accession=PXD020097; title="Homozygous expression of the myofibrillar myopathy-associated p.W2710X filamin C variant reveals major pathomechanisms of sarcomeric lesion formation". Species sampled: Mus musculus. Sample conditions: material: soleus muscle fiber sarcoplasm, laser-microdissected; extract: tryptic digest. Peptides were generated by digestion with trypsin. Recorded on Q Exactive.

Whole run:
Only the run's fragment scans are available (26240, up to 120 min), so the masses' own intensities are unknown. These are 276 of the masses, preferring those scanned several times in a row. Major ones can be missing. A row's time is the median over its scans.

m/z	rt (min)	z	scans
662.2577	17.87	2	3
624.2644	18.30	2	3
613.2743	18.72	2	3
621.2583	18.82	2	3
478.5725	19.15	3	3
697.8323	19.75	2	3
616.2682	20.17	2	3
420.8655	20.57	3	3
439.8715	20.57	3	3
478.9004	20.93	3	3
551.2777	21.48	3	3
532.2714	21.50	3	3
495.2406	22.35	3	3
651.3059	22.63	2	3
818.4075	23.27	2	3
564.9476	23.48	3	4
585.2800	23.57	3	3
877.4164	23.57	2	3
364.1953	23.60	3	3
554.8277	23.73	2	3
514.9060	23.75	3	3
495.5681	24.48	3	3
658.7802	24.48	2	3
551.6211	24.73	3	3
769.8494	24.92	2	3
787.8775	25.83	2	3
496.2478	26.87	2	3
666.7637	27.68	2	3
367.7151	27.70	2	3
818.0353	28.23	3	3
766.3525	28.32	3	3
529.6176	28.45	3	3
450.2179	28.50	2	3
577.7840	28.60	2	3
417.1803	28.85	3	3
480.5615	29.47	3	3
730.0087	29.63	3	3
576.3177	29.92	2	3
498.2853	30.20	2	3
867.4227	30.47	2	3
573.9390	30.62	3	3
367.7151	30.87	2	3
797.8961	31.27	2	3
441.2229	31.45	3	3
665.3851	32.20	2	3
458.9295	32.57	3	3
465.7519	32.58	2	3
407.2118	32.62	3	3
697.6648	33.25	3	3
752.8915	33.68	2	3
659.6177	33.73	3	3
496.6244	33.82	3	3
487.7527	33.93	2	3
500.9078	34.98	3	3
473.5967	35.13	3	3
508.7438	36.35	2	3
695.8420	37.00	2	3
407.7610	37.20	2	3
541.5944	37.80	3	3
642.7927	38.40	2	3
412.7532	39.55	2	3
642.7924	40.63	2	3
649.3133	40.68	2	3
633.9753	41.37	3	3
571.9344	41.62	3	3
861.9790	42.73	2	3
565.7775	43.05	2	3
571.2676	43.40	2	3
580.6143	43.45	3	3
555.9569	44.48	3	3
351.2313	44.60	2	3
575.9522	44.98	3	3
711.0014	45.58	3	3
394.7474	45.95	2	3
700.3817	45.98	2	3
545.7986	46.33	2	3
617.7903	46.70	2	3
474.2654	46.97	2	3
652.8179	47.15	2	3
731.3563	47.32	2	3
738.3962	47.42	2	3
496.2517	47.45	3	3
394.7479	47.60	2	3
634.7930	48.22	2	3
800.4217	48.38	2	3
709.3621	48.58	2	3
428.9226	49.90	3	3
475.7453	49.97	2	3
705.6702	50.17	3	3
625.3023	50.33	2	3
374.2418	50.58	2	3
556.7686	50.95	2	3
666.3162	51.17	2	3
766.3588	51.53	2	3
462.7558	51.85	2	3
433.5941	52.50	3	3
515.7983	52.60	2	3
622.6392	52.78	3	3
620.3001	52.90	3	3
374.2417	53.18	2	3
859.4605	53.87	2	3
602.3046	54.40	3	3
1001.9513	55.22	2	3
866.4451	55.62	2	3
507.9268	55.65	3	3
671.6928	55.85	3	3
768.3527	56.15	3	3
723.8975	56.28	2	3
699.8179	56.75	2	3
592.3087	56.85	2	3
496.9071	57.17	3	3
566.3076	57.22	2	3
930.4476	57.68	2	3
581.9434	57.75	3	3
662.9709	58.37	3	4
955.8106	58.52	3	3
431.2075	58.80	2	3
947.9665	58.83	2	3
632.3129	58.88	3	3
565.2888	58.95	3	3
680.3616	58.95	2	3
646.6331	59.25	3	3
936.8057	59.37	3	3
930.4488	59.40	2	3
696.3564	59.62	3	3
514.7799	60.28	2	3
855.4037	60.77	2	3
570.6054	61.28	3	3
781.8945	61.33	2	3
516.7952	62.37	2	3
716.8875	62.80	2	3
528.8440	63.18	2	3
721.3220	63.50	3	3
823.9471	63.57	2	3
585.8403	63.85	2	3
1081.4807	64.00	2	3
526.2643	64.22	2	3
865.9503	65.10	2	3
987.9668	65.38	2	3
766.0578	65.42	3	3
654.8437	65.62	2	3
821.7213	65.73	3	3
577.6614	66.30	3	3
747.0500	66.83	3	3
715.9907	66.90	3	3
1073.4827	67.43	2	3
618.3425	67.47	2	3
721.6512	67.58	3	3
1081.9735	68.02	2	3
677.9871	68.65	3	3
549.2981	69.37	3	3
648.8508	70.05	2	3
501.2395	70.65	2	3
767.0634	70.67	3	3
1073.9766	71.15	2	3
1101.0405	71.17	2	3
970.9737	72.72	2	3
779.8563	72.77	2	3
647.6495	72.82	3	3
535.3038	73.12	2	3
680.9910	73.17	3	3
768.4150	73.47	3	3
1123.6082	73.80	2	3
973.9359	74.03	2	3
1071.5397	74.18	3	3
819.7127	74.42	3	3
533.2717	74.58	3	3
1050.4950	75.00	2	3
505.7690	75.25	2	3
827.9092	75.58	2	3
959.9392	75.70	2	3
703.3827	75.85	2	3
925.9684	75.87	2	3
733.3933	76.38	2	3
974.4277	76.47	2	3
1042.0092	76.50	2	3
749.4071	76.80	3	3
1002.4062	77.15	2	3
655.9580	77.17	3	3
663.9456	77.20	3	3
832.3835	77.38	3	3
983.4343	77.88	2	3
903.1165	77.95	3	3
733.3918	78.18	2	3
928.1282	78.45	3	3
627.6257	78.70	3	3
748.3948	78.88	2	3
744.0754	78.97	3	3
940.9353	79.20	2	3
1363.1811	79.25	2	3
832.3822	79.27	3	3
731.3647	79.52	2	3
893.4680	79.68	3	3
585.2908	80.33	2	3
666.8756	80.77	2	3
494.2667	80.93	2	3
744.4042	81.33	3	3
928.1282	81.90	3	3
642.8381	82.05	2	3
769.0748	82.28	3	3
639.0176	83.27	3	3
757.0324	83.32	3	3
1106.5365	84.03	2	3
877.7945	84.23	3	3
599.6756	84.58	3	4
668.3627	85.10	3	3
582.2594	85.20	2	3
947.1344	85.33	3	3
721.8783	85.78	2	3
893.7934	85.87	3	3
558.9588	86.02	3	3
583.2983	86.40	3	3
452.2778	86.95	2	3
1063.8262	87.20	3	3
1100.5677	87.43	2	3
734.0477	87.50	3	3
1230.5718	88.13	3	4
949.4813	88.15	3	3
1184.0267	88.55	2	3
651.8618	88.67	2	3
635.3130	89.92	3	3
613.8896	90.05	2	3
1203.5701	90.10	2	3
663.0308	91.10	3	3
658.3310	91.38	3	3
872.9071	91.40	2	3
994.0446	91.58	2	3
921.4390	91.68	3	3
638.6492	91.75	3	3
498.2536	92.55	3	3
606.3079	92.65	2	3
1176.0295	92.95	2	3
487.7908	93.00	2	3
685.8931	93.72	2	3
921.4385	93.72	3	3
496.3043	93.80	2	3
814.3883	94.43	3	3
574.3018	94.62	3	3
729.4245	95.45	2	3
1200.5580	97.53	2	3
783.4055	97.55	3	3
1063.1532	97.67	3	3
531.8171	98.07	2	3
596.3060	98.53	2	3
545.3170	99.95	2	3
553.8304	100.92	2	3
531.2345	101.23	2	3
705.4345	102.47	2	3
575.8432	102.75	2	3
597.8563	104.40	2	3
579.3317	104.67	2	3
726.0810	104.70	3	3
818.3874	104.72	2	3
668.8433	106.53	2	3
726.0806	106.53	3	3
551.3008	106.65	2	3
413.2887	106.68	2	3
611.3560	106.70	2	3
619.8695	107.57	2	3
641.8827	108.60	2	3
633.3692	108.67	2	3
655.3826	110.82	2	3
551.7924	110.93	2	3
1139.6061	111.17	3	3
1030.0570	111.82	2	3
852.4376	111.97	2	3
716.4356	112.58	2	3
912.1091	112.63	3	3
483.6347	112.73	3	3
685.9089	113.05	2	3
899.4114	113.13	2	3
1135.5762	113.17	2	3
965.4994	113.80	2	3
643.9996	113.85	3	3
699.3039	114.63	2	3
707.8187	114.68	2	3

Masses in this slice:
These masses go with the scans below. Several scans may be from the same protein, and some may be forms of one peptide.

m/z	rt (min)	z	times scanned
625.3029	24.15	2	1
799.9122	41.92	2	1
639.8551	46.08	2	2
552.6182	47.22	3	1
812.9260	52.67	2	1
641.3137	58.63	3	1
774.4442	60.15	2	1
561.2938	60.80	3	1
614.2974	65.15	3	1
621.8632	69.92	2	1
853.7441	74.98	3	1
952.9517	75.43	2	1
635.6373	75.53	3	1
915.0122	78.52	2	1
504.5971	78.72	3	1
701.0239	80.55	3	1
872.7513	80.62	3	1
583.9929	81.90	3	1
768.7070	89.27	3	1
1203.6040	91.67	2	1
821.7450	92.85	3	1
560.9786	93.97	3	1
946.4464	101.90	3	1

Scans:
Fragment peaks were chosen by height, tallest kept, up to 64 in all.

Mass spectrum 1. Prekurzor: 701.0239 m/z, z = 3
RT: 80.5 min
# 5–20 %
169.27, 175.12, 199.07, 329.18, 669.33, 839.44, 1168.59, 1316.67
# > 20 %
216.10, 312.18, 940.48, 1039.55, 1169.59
Best hit: TNIIDTQFEVTGLLEDHR - 0.99
Peak annotations:
y1 175.12
b2-17 199.07
b2 216.10
y2 312.18
b3 329.18
y5 669.33
y7 839.44
y8 940.48
y9 1039.55
y10 1168.59

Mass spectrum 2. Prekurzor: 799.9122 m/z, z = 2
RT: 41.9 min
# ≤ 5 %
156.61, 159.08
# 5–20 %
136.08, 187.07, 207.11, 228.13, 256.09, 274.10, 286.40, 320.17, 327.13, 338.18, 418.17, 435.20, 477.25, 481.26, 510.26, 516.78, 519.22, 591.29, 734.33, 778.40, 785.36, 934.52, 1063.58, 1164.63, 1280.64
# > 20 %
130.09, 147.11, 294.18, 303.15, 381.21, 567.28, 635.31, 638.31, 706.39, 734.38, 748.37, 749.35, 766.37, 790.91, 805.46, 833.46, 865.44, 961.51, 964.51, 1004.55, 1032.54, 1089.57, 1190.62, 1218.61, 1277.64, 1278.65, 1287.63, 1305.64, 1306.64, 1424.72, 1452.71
Best hit: YRDTVVVQAGESFK - 0.99
Peak annotations:
y1-17 130.09
imm Y 136.08
y1 147.11
internal GE-28 159.08
internal GE 187.07
internal VQ 228.13
internal GES-18 256.09
internal GES 274.10
y2 294.18
b2-17 303.15
b2 320.17
y3 381.21
b3-17 418.17
b3 435.20
b8^2 481.26
y4 510.26
b9^2 516.78
b4-17 519.22
y5 567.28
b5 635.31
y6 638.31
a6 706.39
b6 734.38
y7-17 749.35
y7 766.37
parent-18^2 790.91
a7 805.46
b7 833.46
y8 865.44
b8 961.51
y9 964.51
a9 1004.55
b9 1032.54
y10 1063.58
b10 1089.57
y11 1164.63
a11 1190.62
b11 1218.61
a12 1277.64
a12 M+1 1278.65
b12-18 1287.63
b12 1305.64
b12 M+1 1306.64
a13 1424.72
b13 1452.71

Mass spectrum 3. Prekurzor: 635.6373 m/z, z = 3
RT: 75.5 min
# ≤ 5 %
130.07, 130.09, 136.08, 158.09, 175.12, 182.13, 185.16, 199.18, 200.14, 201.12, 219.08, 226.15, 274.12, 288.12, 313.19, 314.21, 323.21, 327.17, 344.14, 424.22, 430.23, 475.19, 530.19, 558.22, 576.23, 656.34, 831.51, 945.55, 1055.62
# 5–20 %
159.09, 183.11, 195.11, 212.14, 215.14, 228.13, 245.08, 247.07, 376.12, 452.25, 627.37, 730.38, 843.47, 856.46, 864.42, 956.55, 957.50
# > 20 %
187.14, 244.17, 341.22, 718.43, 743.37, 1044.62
Best hit: MDEVTADSVTLSWEPPK - 0.99
Peak annotations:
y1-17 130.09
imm W 159.09
internal VT-18 183.11
internal TL-28 187.14
internal PP 195.11
internal VT 201.12
internal TL 215.14
a2 219.08
y2-18 226.15
y2 244.17
internal DE 245.08
b2 247.07
internal SW 274.12
internal TAD 288.12
internal VTL 314.21
y3-18 323.21
y3 341.22
internal DEV 344.14
b3 376.12
y4-18 452.25
b4 475.19
b5-18 558.22
b5 576.23
y5 656.34
y6 743.37
y7 856.46
y8 957.50

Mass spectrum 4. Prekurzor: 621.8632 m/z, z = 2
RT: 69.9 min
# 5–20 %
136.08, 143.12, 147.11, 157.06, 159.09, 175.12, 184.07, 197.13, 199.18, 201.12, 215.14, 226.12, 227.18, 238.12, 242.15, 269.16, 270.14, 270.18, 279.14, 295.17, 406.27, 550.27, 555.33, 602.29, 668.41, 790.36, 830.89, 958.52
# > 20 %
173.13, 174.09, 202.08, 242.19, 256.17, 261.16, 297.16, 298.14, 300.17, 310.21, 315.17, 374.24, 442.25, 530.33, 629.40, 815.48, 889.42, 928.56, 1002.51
Best hit: NSILWVK(fo)LNK - 0.90
Peak annotations:
y1 147.11
imm W 159.09
internal SI-28 173.13
a2 174.09
b2-18 184.07
internal IL-28 199.18
internal SI 201.12
b2 202.08
internal IL 227.18
internal K(fo)L-28 242.19
internal VK(fo) 256.17
y2 261.16
internal K(fo)L 270.18
b3-18 297.16
b3-17 298.14
internal LW 300.17
b3 315.17
y3 374.24
internal WVK(fo) 442.25
y4 530.33
internal LWVK(fo) 555.33
y5 629.40
y6 815.48
y7 928.56

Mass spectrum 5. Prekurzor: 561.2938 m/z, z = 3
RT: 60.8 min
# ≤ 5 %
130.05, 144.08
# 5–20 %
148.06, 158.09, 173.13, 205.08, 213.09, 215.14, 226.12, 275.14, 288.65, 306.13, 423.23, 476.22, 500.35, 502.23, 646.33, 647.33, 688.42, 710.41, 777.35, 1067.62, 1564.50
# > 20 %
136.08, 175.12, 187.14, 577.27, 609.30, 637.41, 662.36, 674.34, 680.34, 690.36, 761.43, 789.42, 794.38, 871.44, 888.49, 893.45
Best hit: (cam)-FRDTIVVNAGETFR - 0.70 or other - 0.30
Peak annotations:
y1-17 158.09
y1 175.12
internal TI-28 187.14
internal TI 215.14
y3 423.23
b3 476.22
b4 577.27
y5 609.30
a5 662.36
y6 680.34
b5 690.36
a6 761.43
y7-17 777.35
b6 789.42
y7 794.38
b7 888.49
y8 893.45

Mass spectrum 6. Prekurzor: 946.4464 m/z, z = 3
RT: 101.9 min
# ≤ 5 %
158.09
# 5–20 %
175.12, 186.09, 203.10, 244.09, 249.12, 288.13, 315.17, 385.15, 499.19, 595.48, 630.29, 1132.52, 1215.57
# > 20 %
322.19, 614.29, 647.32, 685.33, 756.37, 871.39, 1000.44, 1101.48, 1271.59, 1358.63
Best hit: ANFSNILENEFTVSGLTEDAAYEFR - 0.99
Peak annotations:
a2 158.09
y1 175.12
b2 186.09
internal EN 244.09
internal FT 249.12
internal SNI 315.17
y2 322.19
y4 614.29
b6-17 630.29
b6 647.32
y5 685.33
y6 756.37
y7 871.39
y8 1000.44
y9 1101.48
b10 1132.52
y11 1271.59
y12 1358.63

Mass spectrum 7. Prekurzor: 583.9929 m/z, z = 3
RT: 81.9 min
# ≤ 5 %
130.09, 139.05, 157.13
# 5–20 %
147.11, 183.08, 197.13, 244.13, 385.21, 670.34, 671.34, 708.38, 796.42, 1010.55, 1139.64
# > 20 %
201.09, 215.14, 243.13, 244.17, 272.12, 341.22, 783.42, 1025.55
Best hit: (fo)-TAAIEIITLDKPDPPK - 0.90
Peak annotations:
y1-17 130.09
y1 147.11
b2-18 183.08
internal IT-18 197.13
b2 201.09
internal IT 215.14
internal IE 243.13
a3 244.13
y2 244.17
b3 272.12
y3 341.22
b4 385.21
y7 796.42
y9 1010.55

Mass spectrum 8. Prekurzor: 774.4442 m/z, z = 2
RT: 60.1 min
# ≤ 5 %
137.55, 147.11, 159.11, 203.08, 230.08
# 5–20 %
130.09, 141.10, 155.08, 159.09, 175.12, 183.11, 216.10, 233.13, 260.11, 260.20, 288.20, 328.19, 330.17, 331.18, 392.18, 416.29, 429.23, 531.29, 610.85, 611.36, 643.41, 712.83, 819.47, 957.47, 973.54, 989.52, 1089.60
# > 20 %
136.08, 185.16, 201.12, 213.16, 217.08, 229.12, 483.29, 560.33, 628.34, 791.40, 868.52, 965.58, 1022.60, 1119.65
Best hit: VLDTPGPPQNLK(fo)IK - 0.90
Peak annotations:
y1-17 130.09
y1 147.11
internal PG 155.08
a2 185.16
internal LD-28 201.12
b2 213.16
internal DT 217.08
internal LD 229.12
y2 260.20
b3 328.19
internal LDT 330.17
y3 416.29
b4 429.23
y8^2 483.29
y10^2 560.33
y11^2 610.85
y11^2 M+1 611.36
y5 643.41
y7 868.52
y8 965.58
y9 1022.60
y10 1119.65

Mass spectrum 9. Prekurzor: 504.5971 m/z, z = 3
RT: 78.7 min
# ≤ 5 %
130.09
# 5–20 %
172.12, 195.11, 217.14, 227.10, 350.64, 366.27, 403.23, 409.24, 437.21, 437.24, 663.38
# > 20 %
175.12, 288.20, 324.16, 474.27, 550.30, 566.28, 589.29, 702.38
Best hit: MLPPEIELDADLR - 0.99
Peak annotations:
y1 175.12
internal PP 195.11
a2 217.14
internal PE 227.10
y2 288.20
internal PPE 324.16
y3 403.23
internal LPPE 437.24
y4 474.27
internal PPEIE 566.28
y5 589.29
y6 702.38

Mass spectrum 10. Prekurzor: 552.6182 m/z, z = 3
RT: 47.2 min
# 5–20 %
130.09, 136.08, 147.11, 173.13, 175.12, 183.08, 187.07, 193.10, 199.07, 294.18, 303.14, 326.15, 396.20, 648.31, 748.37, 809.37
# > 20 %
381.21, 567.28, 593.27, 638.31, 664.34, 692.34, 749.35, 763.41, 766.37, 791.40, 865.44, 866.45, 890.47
Compared with scan 2, this peptide measures about 57.02 Da heavier. The peaks in common include scan 2's y1, y2, y3, y5, y6, y7 and y8. Shifted by that mass: that scan's b5 to 692.34, b6 to 791.40, b7 to 890.47.
Best hit: (cam)-YRDTVVVQAGESFK - 0.60 or YRD(cam)TVVVQAGESFK - 0.05 or other - 0.35
Peak annotations for the leading candidate:
y1-17 130.09
imm Y 136.08
y1 147.11
internal GE 187.07
a1 193.10
y2 294.18
y3 381.21
b6^2 396.20
y5 567.28
b4 593.27
y6 638.31
a5 664.34
b5 692.34
y7-18 748.37
y7-17 749.35
a6 763.41
y7 766.37
b6 791.40
y8 865.44
y8 M+1 866.45
b7 890.47

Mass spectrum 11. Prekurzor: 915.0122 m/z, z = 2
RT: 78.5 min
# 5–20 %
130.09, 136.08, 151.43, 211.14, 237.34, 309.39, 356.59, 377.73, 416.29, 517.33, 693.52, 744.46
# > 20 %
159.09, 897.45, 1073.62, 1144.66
Best hit: LAWTNVATEVQVTK(fo)LK - 0.40 or other - 0.60
Peak annotations:
y1-17 130.09
imm W 159.09
y3 416.29
y4 517.33
y6 744.46
y9 1073.62
y10 1144.66

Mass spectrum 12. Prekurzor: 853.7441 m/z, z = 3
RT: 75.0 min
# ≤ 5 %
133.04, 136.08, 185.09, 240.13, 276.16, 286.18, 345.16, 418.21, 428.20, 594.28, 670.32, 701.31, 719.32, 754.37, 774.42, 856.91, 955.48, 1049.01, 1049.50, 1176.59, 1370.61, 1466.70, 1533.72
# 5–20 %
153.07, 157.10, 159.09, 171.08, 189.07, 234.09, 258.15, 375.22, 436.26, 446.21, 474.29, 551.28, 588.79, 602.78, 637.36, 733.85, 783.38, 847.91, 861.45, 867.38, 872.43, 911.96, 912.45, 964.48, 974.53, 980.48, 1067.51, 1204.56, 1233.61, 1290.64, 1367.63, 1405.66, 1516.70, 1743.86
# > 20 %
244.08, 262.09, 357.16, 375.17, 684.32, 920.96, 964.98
Best hit: C(cam)TLAWSPPLQDGGSDISHYVVEK - 0.99
Peak annotations:
a1 133.04
imm Y 136.08
internal SP-28 157.10
imm W 159.09
internal SP 185.09
a2 234.09
b2-18 244.08
y2-18 258.15
b2 262.09
y2 276.16
internal TLA 286.18
internal AWS 345.16
b3-18 357.16
b3 375.17
y3 375.22
a4 418.21
b4-18 428.20
internal PPLQ 436.26
b4 446.21
y4 474.29
internal PPLQD 551.28
y5 637.36
b6-18 701.31
b6 719.32
y6 774.42
y7 861.45
y16^2 872.43
y17-18^2 911.96
y17-18^2 M+1 912.45
y17^2 920.96
y18-18^2 955.48
y18^2 964.48
y18^2 M+1 964.98
y8 974.53
y19-17^2 1049.01
y10 1176.59
y11 1233.61
y12 1290.64
y13 1405.66
y14-17 1516.70
y14 1533.72
y16 1743.86

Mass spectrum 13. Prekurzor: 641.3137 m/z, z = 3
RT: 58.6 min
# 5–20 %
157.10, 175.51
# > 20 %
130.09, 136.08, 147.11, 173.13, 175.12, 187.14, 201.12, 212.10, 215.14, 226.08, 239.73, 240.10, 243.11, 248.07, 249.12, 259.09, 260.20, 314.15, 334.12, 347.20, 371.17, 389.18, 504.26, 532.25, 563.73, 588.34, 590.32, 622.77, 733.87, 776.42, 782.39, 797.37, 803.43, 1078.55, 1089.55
Best hit: (cam)-NAAGVFSEPSESTGAITAR - 0.40 or other - 0.60
Peak annotations:
y1 175.12
b2-17 226.08
b2 243.11
b3 314.15
y3 347.20
b4 371.17
y6 588.34
y8 776.42
y11 1089.55

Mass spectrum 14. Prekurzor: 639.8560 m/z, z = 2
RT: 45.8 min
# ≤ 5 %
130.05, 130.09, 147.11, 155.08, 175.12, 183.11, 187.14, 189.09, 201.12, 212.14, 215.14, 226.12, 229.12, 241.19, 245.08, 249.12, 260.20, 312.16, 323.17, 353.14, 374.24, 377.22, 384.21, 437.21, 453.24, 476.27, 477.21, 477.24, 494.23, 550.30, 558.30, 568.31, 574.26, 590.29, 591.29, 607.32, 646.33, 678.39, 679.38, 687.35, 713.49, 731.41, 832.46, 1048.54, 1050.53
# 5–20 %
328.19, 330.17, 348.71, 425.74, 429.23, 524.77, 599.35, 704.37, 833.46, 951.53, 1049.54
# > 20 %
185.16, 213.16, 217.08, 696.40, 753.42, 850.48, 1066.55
Against scan 8, the neutral mass is about 269.18 Da lighter. Shared peaks include that scan's b2, b3, b4, y1 and y2. Moved by the same mass, divided by the ion's charge: scan 8's y5 to 374.24 (y3 here), y7 to 599.35 (y5 here), y8 to 696.40 (y6 here), y8^2 to 348.71 (y6^2 here), y9 to 753.42 (y7 here).
Best hit: VLDTPGPPQNLK - 0.99
Peak annotations:
y1-17 130.09
y1 147.11
internal PG 155.08
a2 185.16
internal DT-28 189.09
internal LD-28 201.12
b2 213.16
internal DT 217.08
internal PQ 226.12
internal LD 229.12
y2 260.20
internal LDT-18 312.16
internal PPQ 323.17
b3 328.19
internal LDT 330.17
y6^2 348.71
y3 374.24
y7^2 377.22
y8^2 425.74
b4 429.23
internal PPQN 437.21
internal PQNL 453.24
y9^2 476.27
internal PGPPQ 477.24
y10-18^2 524.77
internal PPQNL 550.30
internal PGPPQN 591.29
y5 599.35
y6-17 679.38
y6 696.40
y7 753.42
y8-17 833.46
y8 850.48
y9 951.53
y10-18 1048.54
y10-18 M+1 1049.54
y10 1066.55

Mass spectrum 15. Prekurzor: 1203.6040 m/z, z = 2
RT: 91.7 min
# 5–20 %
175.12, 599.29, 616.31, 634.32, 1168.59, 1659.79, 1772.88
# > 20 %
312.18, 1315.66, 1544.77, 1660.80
Against scan 1, the neutral mass is about 305.14 Da heavier. Shared peaks include that scan's y1, y2 and y10. Shifted by that mass: that scan's b3 to 634.32 (b6 here).
Best hit: ASFTNIIDTQFEVTGLLEDHR - 0.90
Peak annotations:
y1 175.12
y2 312.18
b6-18 616.31
b6 634.32
y10 1168.59
y11 1315.66
y13 1544.77
y14 1659.79
y14 M+1 1660.80
y15 1772.88

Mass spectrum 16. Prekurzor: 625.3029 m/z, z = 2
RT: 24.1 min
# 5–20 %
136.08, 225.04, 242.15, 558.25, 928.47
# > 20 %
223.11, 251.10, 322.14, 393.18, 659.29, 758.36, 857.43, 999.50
Best hit: SYAAVVTNC(cam)HK - 0.99
Peak annotations:
imm Y 136.08
a2 223.11
internal AAV 242.15
b2 251.10
b3 322.14
b4 393.18
y4 558.25
y5 659.29
y6 758.36
y7 857.43
y8 928.47
y9 999.50

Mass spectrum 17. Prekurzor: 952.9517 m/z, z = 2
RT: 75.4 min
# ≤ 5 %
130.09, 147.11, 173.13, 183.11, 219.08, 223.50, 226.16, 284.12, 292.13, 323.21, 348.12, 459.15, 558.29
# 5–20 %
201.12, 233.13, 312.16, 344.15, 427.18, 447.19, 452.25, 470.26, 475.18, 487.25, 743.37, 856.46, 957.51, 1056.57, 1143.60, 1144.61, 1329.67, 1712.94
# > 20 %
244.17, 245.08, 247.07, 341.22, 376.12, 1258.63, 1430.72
Same neutral mass as scan 3, at another charge and at about the same time. The peaks in common include that scan's b2, b3, b4, y2, y3, y6, y7 and y8.
Best hit: MDEVTADSVTLSWEPPK - 0.99
Peak annotations:
y1-17 130.09
y1 147.11
internal VT-28 173.13
internal VT-18 183.11
internal VT 201.12
a2 219.08
y2-18 226.16
y2 244.17
internal DE 245.08
b2 247.07
y3-18 323.21
y3 341.22
internal DEV 344.15
a3 348.12
b3 376.12
a4 447.19
y4-18 452.25
y4 470.26
b4 475.18
y6 743.37
y7 856.46
y8 957.51
y9 1056.57
y10 1143.60
y10 M+1 1144.61
y11 1258.63
y12 1329.67
y13 1430.72

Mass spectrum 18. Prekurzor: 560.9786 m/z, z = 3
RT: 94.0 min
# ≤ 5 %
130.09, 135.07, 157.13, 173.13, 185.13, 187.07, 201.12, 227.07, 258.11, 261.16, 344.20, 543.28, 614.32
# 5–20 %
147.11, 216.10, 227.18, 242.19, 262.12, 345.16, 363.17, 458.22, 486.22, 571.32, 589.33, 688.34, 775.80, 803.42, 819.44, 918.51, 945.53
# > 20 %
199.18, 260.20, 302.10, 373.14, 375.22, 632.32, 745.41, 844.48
Best hit: LLFNTFTVLAGEDLK - 0.99
Peak annotations:
y1-17 130.09
y1 147.11
internal LA-28 157.13
internal TV-28 173.13
internal LA 185.13
internal GE 187.07
a2 199.18
internal TV 201.12
internal NT 216.10
b2 227.18
y2-18 242.19
internal AGE 258.11
y2 260.20
internal LF 261.16
internal FN 262.12
internal GED 302.10
internal FNT-18 345.16
internal FNT 363.17
internal AGED 373.14
y3 375.22
y5-18 543.28
b5-18 571.32
b5 589.33
y6-18 614.32
y6 632.32
y7 745.41
b7-18 819.44
y8 844.48
b8-18 918.51
y9 945.53

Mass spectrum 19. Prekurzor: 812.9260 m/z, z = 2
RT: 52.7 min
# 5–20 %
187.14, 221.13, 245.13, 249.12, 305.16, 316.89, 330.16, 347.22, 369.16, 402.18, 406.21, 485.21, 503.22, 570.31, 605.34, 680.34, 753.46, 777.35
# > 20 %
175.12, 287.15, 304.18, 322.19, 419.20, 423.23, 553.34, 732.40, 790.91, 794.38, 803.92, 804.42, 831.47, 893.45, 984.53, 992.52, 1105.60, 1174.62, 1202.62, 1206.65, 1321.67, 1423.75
Best hit: FRDTIVVNAGETFR - 0.99
Peak annotations:
y1 175.12
internal TF-28 221.13
internal TF 249.12
b2-17 287.15
b2 304.18
y2-17 305.16
y2 322.19
internal DTI 330.16
b3-17 402.18
y3-17 406.21
b3 419.20
y3 423.23
b4-17 503.22
y6 680.34
b6 732.40
y7-17 777.35
y7 794.38
parent-18^2 803.92
parent-18^2 M+1 804.42
b7 831.47
y8 893.45
y9 992.52
y10 1105.60
a11 1174.62
b11 1202.62
y11 1206.65
y12 1321.67

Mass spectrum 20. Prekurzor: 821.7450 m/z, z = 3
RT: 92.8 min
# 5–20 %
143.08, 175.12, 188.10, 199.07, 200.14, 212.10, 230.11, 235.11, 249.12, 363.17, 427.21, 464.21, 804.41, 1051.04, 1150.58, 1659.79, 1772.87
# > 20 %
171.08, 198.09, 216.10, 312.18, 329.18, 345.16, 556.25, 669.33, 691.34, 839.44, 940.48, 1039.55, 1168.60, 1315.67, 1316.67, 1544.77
Compared with scan 15, this peptide measures about 57.02 Da heavier. Shared peaks include scan 15's y1, y2, y10, y11, y13, y14 and y15. Moved by the same mass: scan 15's b6 to 691.34.
Best hit: (cam)-ASFTNIIDTQFEVTGLLEDHR - 0.75 or other - 0.25
Peak annotations:
y1 175.12
a2 188.10
b2-18 198.09
internal TQ-18 212.10
b2 216.10
internal TQ 230.11
internal SF 235.11
internal FT 249.12
y2 312.18
internal TNI 329.18
b3-18 345.16
b3 363.17
y3 427.21
b4 464.21
y4 556.25
y5 669.33
b6 691.34
b7 804.41
y7 839.44
y8 940.48
y9 1039.55
y18^2 1051.04
y10-18 1150.58
y10 1168.60
y11 1315.67
y11 M+1 1316.67
y13 1544.77
y14 1659.79
y15 1772.87

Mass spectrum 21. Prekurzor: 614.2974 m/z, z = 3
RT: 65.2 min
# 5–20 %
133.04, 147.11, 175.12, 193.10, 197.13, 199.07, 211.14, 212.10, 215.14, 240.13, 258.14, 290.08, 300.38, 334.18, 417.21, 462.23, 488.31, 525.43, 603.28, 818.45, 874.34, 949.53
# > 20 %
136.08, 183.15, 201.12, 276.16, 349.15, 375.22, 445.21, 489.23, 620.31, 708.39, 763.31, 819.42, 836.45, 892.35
Best hit: PIYDGGC(cam)EIQGYIVEK - 0.99
Peak annotations:
imm C(cam) 133.04
imm Y 136.08
y1 147.11
a2 183.15
b2 211.14
y2-18 258.14
y2 276.16
internal C(cam)E 290.08
internal GYI 334.18
internal QGY 349.15
y3 375.22
internal IQGY 462.23
y4 488.31
b4 489.23
b6 603.28
y6 708.39
b7 763.31
y7-18 818.45
y7-17 819.42
y7 836.45
b8-18 874.34
b8 892.35
y8 949.53

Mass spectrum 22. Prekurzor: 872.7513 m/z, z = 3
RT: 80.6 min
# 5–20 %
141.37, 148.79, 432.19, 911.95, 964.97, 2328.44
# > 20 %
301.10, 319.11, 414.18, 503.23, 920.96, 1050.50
Best hit: (cam)-C(cam)TLAWSPPLQDGGSDISHYVVEK - 0.40 or other - 0.60
Peak annotations:
b2-18 301.10
b2 319.11
b3-18 414.18
b3 432.19
b4 503.23
y17-18^2 911.95
y17^2 920.96

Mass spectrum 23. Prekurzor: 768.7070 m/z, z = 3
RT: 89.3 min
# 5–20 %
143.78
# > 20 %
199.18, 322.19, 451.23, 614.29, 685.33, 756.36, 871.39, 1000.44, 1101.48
Against scan 6, this peptide measures about 533.22 Da lighter. Shared peaks include scan 6's y2, y4, y5, y6, y7, y8 and y9.
Best hit: ILENEFTVSGLTEDAAYEFR - 0.90
Peak annotations:
a2 199.18
y2 322.19
y3 451.23
y4 614.29
y5 685.33
y6 756.36
y7 871.39
y8 1000.44
y9 1101.48

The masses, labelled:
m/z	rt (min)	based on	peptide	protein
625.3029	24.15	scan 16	SYAAVVTNC(cam)HK	Ttn
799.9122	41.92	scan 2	YRDTVVVQAGESFK	Ttn
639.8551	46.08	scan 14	VLDTPGPPQNLK	Ttn
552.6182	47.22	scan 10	(cam)-YRDTVVVQAGESFK (uncertain)	Ttn, if the peptide is right
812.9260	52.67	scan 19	FRDTIVVNAGETFR	Ttn
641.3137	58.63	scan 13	(cam)-NAAGVFSEPSESTGAITAR (only a guess)	Ttn, if the peptide is right
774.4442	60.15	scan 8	VLDTPGPPQNLK(fo)IK	Ttn
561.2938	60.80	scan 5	(cam)-FRDTIVVNAGETFR (uncertain)	Ttn, if the peptide is right
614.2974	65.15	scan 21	PIYDGGC(cam)EIQGYIVEK	Ttn
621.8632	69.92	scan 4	NSILWVK(fo)LNK	Ttn
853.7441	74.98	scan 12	C(cam)TLAWSPPLQDGGSDISHYVVEK	Ttn
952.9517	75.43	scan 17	MDEVTADSVTLSWEPPK	Ttn
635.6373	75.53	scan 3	MDEVTADSVTLSWEPPK	Ttn
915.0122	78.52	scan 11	LAWTNVATEVQVTK(fo)LK (only a guess)	Ttn, if the peptide is right
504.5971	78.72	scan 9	MLPPEIELDADLR	Ttn
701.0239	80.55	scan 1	TNIIDTQFEVTGLLEDHR	Ttn
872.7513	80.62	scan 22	(cam)-C(cam)TLAWSPPLQDGGSDISHYVVEK (only a guess)	Ttn, if the peptide is right
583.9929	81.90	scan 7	(fo)-TAAIEIITLDKPDPPK	Ttn
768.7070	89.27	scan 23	ILENEFTVSGLTEDAAYEFR	Ttn
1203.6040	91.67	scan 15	ASFTNIIDTQFEVTGLLEDHR	Ttn
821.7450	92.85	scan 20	(cam)-ASFTNIIDTQFEVTGLLEDHR (uncertain)	Ttn, if the peptide is right
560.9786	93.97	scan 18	LLFNTFTVLAGEDLK	Ttn
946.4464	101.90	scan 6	ANFSNILENEFTVSGLTEDAAYEFR	Ttn

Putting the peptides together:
- Scans 1, 2, 3, 4, 6, 7, 8, 9, 12, 14, 15, 16, 17, 18, 19, 21 and 23: 16 peptides of Titin (Ttn, A2ASS6). These scans cover residues 23195-23219, 23644-23656, 23737-23750, 23941-23955, 24039-24055, 24172-24181, 24277-24297, 24338-24351, 24650-24665, 24868-24878, 25101-25116, 25420-25433 and 25525-25547 of its 35213 residues. Scans 5, 10, 11, 13, 20 and 22 may belong here too.